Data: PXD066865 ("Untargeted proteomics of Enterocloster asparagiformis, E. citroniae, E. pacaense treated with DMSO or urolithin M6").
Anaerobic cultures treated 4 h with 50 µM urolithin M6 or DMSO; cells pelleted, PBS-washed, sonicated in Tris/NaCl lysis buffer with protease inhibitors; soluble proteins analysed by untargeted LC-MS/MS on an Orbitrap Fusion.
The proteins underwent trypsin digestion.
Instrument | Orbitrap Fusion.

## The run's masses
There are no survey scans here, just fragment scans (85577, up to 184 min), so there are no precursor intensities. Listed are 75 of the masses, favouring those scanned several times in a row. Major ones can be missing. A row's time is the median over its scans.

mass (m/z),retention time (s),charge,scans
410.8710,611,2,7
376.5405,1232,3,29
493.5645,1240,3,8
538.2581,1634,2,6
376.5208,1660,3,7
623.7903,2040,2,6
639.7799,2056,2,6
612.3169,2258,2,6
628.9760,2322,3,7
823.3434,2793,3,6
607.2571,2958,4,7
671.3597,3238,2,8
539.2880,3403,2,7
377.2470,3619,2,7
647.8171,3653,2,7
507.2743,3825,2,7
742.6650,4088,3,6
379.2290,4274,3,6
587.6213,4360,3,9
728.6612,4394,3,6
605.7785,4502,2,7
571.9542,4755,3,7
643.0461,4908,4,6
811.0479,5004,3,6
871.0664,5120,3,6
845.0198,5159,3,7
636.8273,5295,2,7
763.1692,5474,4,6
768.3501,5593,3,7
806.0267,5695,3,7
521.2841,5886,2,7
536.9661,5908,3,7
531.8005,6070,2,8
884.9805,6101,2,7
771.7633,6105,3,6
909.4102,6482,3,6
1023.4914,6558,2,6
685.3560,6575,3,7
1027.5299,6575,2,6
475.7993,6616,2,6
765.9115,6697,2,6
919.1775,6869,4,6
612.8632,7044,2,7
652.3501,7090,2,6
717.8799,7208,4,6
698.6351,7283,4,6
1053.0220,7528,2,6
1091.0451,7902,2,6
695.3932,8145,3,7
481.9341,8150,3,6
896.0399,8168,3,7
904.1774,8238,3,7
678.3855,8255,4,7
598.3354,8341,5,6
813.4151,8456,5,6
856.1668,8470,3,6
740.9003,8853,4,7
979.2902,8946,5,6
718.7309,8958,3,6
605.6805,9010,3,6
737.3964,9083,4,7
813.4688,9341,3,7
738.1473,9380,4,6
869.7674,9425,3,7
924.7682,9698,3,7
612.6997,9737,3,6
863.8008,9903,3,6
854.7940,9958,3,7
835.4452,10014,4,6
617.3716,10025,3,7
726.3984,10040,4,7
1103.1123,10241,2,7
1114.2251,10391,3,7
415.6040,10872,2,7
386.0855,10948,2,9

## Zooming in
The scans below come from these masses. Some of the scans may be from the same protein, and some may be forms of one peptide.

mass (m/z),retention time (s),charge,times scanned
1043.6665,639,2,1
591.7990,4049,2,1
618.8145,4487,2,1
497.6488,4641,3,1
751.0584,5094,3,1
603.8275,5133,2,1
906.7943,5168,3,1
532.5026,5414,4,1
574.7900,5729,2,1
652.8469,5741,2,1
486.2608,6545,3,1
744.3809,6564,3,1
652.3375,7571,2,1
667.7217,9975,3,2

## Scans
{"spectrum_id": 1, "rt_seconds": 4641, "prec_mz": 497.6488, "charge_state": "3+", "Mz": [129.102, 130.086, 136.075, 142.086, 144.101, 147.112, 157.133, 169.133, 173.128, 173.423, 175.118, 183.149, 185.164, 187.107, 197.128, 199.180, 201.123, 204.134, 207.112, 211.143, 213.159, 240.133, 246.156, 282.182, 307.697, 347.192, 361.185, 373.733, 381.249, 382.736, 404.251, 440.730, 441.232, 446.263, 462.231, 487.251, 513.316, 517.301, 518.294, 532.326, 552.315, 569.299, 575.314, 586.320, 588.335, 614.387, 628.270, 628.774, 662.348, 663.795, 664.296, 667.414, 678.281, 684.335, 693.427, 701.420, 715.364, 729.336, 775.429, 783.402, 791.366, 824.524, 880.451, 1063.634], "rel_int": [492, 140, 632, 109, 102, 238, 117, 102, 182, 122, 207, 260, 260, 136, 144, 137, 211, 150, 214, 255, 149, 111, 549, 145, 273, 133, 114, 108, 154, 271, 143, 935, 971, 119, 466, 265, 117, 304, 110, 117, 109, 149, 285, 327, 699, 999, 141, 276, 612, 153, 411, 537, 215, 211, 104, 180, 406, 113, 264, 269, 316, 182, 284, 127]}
Best candidate: VLSKPAAPLPIAVSK (strong, 95%)
Source protein: Aspartate--tRNA(Asp/Asn) ligase (aspS, C0D600, [Clostridium] asparagiforme)
Peak assignments: 147.112 is y1 | 404.251 is y4 | 614.387 is y6 | 307.697 is y6++ | 824.524 is y8 | 532.326 is y11++ | 213.159 is b2 | 667.414 is b7 | 382.736 is b8++ | 129.102 is y1-H2O | 130.086 is y1-NH3 | 282.182 is b3-H2O | 373.733 is b8-H2O++ | 185.164 is a2 | 240.133 is int(PAA) | 381.249 is int(PIAV)

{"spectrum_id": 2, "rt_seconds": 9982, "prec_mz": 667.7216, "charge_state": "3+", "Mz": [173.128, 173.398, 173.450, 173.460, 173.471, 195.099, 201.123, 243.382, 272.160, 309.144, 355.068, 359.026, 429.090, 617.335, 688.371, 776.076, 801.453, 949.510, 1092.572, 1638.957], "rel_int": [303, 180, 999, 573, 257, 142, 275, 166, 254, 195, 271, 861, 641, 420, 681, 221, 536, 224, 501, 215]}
Best candidate: TVALIGLGAIGSFLASNLQR (strong, 90%)
Source protein: 2-dehydropantoate 2-reductase (CLOSTASPAR_05313, C0D7R6, [Clostridium] asparagiforme)
Peak assignments: 617.335 is y5 | 688.371 is y6 | 801.453 is y7 | 1092.572 is y10 | 201.123 is b2 | 272.160 is b3 | 173.128 is a2

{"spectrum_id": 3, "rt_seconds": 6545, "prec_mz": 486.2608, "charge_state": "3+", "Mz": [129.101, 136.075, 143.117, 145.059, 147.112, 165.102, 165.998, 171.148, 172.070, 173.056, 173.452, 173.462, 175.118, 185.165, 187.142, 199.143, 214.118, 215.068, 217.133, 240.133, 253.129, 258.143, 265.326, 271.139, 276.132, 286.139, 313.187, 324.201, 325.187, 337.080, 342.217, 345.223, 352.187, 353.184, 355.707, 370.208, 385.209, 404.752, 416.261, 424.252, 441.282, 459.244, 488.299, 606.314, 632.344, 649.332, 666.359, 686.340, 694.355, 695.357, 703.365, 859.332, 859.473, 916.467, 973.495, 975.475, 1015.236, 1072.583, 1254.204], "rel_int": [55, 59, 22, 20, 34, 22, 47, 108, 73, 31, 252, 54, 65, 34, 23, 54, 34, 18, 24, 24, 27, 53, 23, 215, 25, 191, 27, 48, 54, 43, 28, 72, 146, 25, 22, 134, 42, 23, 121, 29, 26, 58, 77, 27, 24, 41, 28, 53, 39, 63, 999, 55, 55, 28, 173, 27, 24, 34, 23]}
Best candidate: DGIVVNGVPFHFR (very strong, 99%)
Source protein: 2-dehydropantoate 2-reductase (CLOSTASPAR_05313, C0D7R6, [Clostridium] asparagiforme)
Peak assignments: 175.118 is y1 | 459.244 is y3 | 606.314 is y4 | 703.365 is y5 | 352.187 is y5++ | 859.473 is y7 | 973.495 is y8 | 1072.583 is y9 | 173.056 is b2 | 286.139 is b3 | 385.209 is b4 | 686.340 is y5-NH3 | 145.059 is a2 | 258.143 is a3 | 171.148 is int(VV-CO) | 172.070 is int(NG) | 199.143 is int(VV) | 214.118 is int(VN) | 271.139 is int(VNG) | 313.187 is int(VVN) | 370.208 is int(VVNG)

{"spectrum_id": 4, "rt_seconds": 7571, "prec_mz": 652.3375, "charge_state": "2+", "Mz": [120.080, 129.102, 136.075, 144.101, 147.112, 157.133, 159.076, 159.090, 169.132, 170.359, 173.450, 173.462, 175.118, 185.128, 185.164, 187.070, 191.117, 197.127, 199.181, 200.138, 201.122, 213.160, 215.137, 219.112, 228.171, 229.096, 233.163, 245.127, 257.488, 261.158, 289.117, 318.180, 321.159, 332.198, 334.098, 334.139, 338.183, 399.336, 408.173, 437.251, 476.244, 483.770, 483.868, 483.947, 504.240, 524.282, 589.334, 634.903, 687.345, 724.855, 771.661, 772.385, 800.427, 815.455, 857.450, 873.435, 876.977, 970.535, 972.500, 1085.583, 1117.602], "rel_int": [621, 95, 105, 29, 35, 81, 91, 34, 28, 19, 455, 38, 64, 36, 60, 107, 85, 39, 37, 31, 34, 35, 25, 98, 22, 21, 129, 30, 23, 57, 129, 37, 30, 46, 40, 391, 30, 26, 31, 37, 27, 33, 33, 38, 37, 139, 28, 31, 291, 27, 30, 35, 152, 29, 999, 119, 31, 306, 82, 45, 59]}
Best candidate: DAFLGLYSVYR (very strong, 99%)
Source protein: Oligopeptidase F (pepF, C0D4J9, [Clostridium] asparagiforme)
Peak assignments: 175.118 is y1 | 338.183 is y2 | 437.251 is y3 | 524.282 is y4 | 687.345 is y5 | 800.427 is y6 | 857.450 is y7 | 970.535 is y8 | 1117.602 is y9 | 187.070 is b2 | 334.139 is b3 | 504.240 is b5 | 321.159 is y2-NH3 | 159.076 is a2 | 191.117 is int(AF-CO) | 219.112 is int(AF) | 233.163 is int(FL-CO) | 261.158 is int(FL) | 318.180 is int(FLG) | 332.198 is int(AFL) | 120.080 is imm F | 136.075 is imm Y

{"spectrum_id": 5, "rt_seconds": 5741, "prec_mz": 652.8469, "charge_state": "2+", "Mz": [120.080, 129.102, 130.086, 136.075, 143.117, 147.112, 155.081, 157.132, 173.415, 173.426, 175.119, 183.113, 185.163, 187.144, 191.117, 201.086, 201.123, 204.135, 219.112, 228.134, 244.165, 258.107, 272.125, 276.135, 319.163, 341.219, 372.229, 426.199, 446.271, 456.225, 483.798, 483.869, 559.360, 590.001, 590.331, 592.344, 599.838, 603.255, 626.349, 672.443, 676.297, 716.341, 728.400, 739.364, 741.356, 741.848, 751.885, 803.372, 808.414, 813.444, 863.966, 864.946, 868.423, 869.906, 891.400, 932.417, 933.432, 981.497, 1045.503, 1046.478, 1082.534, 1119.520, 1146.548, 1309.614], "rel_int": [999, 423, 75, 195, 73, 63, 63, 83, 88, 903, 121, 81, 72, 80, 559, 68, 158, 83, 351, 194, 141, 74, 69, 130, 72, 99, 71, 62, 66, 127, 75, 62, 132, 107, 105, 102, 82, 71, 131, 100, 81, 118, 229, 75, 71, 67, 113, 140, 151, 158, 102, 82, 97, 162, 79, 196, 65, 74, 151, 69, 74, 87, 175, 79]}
Best candidate: unidentified
Some peaks fit a peptide that may have been co-isolated: FAGAEATYTIESLM[Oxidation]HDGK, 3+, precursor 652.97. Ions: 147.112 is y1 | 204.135 is y2 | 219.112 is b2 | 276.135 is b3 | 319.163 is y3 | 603.255 is y5 | 716.341 is y6 | 803.372 is y7 | 932.417 is y8 | 1045.503 is y9 | 1146.548 is y10 | 1309.614 is y11

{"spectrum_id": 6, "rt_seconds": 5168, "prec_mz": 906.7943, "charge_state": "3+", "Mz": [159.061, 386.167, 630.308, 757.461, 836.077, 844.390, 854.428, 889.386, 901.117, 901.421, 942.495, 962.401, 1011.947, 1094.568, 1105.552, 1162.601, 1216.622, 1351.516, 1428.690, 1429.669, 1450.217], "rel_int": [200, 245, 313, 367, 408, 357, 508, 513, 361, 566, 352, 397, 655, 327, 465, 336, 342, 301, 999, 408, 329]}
Best candidate: SGTIRENIAYGKPDATEEEIVQAAR (weak, 60%) or another sequence or form (weak, 40%)
Source protein: ABC transporter transmembrane region (CLOSTASPAR_02862, C0D0S5, [Clostridium] asparagiforme), if the peptide is right
Peak assignments: 1216.622 is y11 | 1428.690 is y13 | 942.495 is b9 | 1105.552 is b10 | 1162.601 is b11 | 854.428 is b8-NH3 | 901.117 is p-NH3+++

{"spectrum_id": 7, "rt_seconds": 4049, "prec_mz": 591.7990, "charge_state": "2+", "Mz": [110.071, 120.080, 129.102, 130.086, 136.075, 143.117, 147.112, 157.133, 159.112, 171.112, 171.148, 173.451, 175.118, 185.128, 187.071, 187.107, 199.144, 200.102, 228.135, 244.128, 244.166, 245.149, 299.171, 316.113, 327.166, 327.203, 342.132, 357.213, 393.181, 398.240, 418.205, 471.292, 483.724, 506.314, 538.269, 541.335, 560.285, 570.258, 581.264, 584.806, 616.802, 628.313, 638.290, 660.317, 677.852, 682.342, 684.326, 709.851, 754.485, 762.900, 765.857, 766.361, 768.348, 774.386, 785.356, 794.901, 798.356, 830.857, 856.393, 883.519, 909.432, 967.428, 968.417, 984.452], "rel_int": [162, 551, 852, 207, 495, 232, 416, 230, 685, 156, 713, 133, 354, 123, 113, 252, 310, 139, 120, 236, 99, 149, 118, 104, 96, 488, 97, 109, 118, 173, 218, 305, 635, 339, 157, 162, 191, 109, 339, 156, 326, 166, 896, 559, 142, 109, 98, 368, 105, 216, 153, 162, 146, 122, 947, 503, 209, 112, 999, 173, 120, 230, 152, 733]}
Best candidate: VVQAFGYQDR (very strong, 99%)
Source protein: ABC transporter transmembrane region (CLOSTASPAR_02862, C0D0S5, [Clostridium] asparagiforme)
Peak assignments: 175.118 is y1 | 418.205 is y3 | 581.264 is y4 | 638.290 is y5 | 785.356 is y6 | 393.181 is y6++ | 856.393 is y7 | 984.452 is y8 | 199.144 is b2 | 327.203 is b3 | 398.240 is b4 | 967.428 is y8-NH3 | 483.724 is y8-H2O++ | 171.148 is a2 | 200.102 is int(QA) | 228.135 is int(VQ) | 299.171 is int(VQA) | 120.080 is imm F | 136.075 is imm Y

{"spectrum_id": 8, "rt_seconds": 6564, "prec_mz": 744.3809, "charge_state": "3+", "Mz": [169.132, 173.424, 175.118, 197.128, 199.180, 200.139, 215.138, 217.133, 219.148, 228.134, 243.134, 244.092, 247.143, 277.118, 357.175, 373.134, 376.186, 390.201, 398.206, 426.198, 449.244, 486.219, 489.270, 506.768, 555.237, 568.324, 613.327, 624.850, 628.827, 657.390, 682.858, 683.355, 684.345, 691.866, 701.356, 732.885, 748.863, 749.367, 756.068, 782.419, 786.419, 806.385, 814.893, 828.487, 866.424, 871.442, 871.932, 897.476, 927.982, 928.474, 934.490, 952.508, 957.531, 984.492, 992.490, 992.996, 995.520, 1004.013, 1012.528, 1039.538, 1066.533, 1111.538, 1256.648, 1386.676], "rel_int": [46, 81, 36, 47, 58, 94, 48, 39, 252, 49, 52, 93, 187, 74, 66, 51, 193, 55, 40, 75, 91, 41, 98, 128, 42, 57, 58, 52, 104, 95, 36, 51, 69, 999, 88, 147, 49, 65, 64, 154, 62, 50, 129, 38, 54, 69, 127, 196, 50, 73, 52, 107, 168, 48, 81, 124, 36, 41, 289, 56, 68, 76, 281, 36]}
Best candidate: VFELIDQEPFPEEPKDAVK selected as M+1 (strong, 90%)
Source protein: ABC transporter transmembrane region (CLOSTASPAR_02862, C0D0S5, [Clostridium] asparagiforme)
Peak assignments: 657.390 is y6 | 1012.528 is y9 | 506.768 is y9++ | 1256.648 is y11 | 628.827 is y11++ | 814.893 is y14++ | 871.442 is y15++ | 927.982 is y16++ | 992.490 is y17++ | 247.143 is b2 | 376.186 is b3 | 489.270 is b4 | 897.476 is y8-H2O | 684.345 is y12-H2O++ | 748.863 is y13-NH3++ | 806.385 is y14-NH3++ | 219.148 is a2 | 357.175 is int(IDQ) | 373.134 is int(DQE) | 390.201 is int(FEL) | 486.219 is int(IDQE) | 749.367 is y13-NH3++ 13C | 992.996 is y17++ 13C

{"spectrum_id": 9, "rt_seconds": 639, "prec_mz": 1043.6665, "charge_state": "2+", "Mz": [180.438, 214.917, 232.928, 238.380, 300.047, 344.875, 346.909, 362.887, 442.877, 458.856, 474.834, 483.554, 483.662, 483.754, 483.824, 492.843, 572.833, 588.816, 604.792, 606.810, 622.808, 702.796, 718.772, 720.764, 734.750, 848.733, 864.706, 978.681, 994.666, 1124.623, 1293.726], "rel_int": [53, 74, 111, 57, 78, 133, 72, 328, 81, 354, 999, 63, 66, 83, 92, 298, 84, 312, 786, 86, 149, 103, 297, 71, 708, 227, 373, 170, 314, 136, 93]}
Best candidate: not identified

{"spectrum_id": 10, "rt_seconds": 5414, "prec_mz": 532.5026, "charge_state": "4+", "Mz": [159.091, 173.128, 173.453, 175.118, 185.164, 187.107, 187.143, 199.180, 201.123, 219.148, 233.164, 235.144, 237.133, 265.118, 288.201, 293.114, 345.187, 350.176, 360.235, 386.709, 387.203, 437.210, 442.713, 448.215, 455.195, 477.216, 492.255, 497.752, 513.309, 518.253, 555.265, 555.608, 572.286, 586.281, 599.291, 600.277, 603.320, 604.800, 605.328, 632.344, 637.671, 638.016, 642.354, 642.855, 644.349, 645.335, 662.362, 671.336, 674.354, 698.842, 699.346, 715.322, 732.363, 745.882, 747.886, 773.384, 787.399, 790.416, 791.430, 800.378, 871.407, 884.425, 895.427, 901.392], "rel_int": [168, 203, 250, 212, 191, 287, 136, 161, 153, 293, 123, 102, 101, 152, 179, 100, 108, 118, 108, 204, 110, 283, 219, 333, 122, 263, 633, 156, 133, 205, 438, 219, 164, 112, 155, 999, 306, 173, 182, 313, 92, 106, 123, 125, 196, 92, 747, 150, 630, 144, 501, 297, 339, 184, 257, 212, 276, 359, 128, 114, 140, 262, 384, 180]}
Best candidate: EGFENRWVDVYENEGKR (very strong, 99%)
Source protein: Oligopeptidase F (pepF, C0D4J9, [Clostridium] asparagiforme)
Peak assignments: 175.118 is y1 | 360.235 is y3 | 603.320 is y5 | 732.363 is y6 | 895.427 is y7 | 448.215 is y7++ | 497.752 is y8++ | 555.265 is y9++ | 604.800 is y10++ | 555.608 is y13+++ | 715.322 is b6-H2O | 901.392 is b7-H2O | 159.091 is imm W

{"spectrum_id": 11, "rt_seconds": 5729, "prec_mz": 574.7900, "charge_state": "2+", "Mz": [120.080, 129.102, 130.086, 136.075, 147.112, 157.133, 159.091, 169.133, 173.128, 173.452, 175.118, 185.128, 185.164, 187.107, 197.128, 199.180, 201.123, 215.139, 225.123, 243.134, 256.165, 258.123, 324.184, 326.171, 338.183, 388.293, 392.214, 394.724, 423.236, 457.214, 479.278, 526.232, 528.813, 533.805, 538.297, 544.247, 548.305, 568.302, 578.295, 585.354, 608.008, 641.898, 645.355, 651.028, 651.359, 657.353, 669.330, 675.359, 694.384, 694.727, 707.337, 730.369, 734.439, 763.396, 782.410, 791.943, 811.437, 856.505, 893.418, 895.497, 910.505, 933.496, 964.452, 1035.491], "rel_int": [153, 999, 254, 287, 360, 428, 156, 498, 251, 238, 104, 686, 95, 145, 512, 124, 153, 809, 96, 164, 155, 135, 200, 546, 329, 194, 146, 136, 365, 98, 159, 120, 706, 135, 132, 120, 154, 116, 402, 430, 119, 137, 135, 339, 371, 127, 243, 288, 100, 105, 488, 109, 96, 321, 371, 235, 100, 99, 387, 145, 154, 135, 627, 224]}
Best candidate: LAAWEWGSTK (very strong, 99%)
Source protein: DUF4367 domain-containing protein (WMQ36_27580, A0ABV1DG90, Enterocloster hominis)
Peak assignments: 147.112 is y1 | 392.214 is y4 | 578.295 is y5 | 707.337 is y6 | 893.418 is y7 | 964.452 is y8 | 1035.491 is y9 | 185.128 is b2 | 256.165 is b3 | 129.102 is y1-H2O | 130.086 is y1-NH3 | 157.133 is a2 | 159.091 is imm W

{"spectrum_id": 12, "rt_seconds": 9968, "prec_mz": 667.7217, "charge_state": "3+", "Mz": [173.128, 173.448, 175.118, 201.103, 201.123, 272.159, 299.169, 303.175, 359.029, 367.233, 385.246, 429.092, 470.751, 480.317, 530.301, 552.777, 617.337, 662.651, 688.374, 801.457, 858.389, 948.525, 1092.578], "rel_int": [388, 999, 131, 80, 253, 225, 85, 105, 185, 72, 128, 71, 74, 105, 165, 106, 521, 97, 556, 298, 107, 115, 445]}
Same precursor as scan 2 and at about the same time. Shared peaks include that scan's b2, b3, y5, y6, y7 and y10.
Best candidate: TVALIGLGAIGSFLASNLQR (very strong, 99%)
Source protein: 2-dehydropantoate 2-reductase (CLOSTASPAR_05313, C0D7R6, [Clostridium] asparagiforme)
Peak assignments: 175.118 is y1 | 303.175 is y2 | 530.301 is y4 | 617.337 is y5 | 688.374 is y6 | 801.457 is y7 | 948.525 is y8 | 1092.578 is y10 | 201.123 is b2 | 272.159 is b3 | 385.246 is b4 | 367.233 is b4-H2O | 480.317 is b5-H2O | 173.128 is a2 | 299.169 is int(GLGA)

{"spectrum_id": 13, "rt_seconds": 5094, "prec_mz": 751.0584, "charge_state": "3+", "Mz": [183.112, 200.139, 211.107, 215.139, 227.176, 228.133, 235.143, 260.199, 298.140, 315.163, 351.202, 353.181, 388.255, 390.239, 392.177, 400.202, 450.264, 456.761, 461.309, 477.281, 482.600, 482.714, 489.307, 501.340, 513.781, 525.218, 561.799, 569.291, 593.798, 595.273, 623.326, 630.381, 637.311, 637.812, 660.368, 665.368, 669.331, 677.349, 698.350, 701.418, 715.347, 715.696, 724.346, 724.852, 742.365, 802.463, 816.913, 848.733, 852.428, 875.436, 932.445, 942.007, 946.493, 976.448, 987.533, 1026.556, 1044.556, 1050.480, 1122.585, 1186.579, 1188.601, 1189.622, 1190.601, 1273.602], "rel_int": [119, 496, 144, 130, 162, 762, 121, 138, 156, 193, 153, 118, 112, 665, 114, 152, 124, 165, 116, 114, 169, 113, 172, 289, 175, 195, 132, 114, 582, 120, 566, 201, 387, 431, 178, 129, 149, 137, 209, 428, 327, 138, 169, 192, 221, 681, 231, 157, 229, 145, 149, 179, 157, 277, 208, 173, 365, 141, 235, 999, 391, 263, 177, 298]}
Best candidate: FKDGVLTETAGSGGQTAEIQIK selected as M+1 (very strong, 99%)
Source protein: DUF4367 domain-containing protein (WMQ36_27580, A0ABV1DG90, Enterocloster hominis)
Peak assignments: 260.199 is y2 | 388.255 is y3 | 501.340 is y4 | 630.381 is y5 | 701.418 is y6 | 802.463 is y7 | 987.533 is y9 | 1044.556 is y10 | 1188.601 is y12 | 852.428 is y17++ | 660.368 is b6 | 724.852 is b15++ | 456.761 is y8-H2O++ | 1026.556 is y10-H2O | 513.781 is y10-H2O++

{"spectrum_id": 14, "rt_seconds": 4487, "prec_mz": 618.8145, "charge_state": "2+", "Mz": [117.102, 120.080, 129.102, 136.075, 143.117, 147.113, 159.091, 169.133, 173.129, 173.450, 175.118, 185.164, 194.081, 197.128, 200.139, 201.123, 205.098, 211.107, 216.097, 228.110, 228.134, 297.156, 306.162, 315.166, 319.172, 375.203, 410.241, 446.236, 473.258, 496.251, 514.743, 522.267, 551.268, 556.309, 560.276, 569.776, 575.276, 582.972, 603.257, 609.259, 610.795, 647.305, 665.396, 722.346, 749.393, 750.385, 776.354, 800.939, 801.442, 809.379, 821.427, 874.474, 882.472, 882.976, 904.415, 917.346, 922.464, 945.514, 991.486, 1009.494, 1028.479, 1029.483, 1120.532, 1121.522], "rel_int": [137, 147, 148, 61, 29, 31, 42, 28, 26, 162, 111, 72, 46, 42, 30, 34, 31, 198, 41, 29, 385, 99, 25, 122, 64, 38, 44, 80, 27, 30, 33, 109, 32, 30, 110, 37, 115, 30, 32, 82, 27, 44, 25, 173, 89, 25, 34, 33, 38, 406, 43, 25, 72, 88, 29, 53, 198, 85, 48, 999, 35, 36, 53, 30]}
Best candidate: VQSLSFEAAER (very strong, 99%)
Source protein: Oligopeptidase F (pepF, C0D4J9, [Clostridium] asparagiforme)
Peak assignments: 175.118 is y1 | 446.236 is y4 | 575.276 is y5 | 722.346 is y6 | 809.379 is y7 | 922.464 is y8 | 1009.494 is y9 | 228.134 is b2 | 315.166 is b3 | 991.486 is y9-H2O | 496.251 is y9-H2O++ | 1120.532 is y10-NH3 | 560.276 is y10-H2O++ | 211.107 is b2-NH3 | 297.156 is b3-H2O | 410.241 is b4-H2O | 200.139 is a2 | 173.129 is int(SL-CO) | 201.123 is int(SL) | 216.097 is int(QS) | 120.080 is imm F

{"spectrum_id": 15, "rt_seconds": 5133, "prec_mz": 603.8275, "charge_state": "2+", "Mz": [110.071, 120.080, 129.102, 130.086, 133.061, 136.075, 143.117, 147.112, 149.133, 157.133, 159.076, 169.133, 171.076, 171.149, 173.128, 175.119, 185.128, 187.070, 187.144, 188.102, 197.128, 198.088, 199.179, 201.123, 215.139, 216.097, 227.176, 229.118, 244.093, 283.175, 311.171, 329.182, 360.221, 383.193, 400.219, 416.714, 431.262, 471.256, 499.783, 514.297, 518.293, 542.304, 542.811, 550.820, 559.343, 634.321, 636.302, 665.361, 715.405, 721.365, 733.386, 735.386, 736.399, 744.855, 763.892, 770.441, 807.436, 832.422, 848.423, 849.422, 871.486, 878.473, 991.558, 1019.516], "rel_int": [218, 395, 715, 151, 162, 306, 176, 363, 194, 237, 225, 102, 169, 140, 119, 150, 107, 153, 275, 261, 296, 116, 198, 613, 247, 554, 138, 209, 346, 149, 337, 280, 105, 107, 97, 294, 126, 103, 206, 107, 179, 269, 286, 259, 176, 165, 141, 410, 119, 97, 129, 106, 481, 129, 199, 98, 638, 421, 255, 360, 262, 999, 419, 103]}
Best candidate: NTLAAAFSANVK (very strong, 99%)
Source protein: Oligopeptidase F (pepF, C0D4J9, [Clostridium] asparagiforme)
Peak assignments: 147.112 is y1 | 360.221 is y3 | 431.262 is y4 | 518.293 is y5 | 665.361 is y6 | 736.399 is y7 | 807.436 is y8 | 878.473 is y9 | 991.558 is y10 | 216.097 is b2 | 329.182 is b3 | 400.219 is b4 | 471.256 is b5 | 129.102 is y1-H2O | 130.086 is y1-NH3 | 198.088 is b2-H2O | 311.171 is b3-H2O | 383.193 is b4-NH3 | 188.102 is a2 | 157.133 is int(LA-CO) | 159.076 is int(SA) | 185.128 is int(LA) | 187.144 is int(TL-CO) | 197.128 is int(TL-H2O) | 215.139 is int(TL) | 120.080 is imm F

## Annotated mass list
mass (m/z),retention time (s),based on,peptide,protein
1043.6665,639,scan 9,unknown,-
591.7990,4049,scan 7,VVQAFGYQDR,ABC transporter transmembrane region (C0D0S5)
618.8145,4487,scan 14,VQSLSFEAAER,pepF
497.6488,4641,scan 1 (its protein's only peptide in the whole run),VLSKPAAPLPIAVSK,aspS (rests on one peptide)
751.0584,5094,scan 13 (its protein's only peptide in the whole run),FKDGVLTETAGSGGQTAEIQIK selected as M+1,DUF4367 domain-containing protein (A0ABV1DG90) (rests on one peptide)
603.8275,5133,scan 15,NTLAAAFSANVK,pepF
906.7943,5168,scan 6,SGTIRENIAYGKPDATEEEIVQAAR (uncertain),"ABC transporter transmembrane region (C0D0S5), if the peptide is right"
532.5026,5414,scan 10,EGFENRWVDVYENEGKR,pepF
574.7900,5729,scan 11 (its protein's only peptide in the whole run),LAAWEWGSTK,DUF4367 domain-containing protein (A0ABV1DG90) (rests on one peptide)
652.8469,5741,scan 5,unknown,-
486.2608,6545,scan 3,DGIVVNGVPFHFR,2-dehydropantoate 2-reductase (C0D7R6)
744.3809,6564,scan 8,VFELIDQEPFPEEPKDAVK selected as M+1,ABC transporter transmembrane region (C0D0S5)
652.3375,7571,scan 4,DAFLGLYSVYR,pepF
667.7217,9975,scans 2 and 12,TVALIGLGAIGSFLASNLQR,2-dehydropantoate 2-reductase (C0D7R6)

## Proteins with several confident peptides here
- Scans 2, 3 and 12: 2 peptides of 2-dehydropantoate 2-reductase (CLOSTASPAR_05313, C0D7R6, [Clostridium] asparagiforme). These scans cover residues 6-25 and 46-58 of its 309 residues.
- Scans 4, 10, 14 and 15: 4 peptides of Oligopeptidase F (pepF, C0D4J9, [Clostridium] asparagiforme). These scans cover residues 113-123, 231-241, 245-256 and 358-374 of its 612 residues.
- Scans 7 and 8: 2 peptides of ABC transporter transmembrane region (CLOSTASPAR_02862, C0D0S5, [Clostridium] asparagiforme). These scans cover residues 219-228 and 321-339 of its 499 residues. Scan 6 may belong here too.
- Scans 11 and 13: 2 peptides of DUF4367 domain-containing protein (WMQ36_27580, A0ABV1DG90, Enterocloster hominis). These scans cover residues 122-143 and 151-160 of its 189 residues.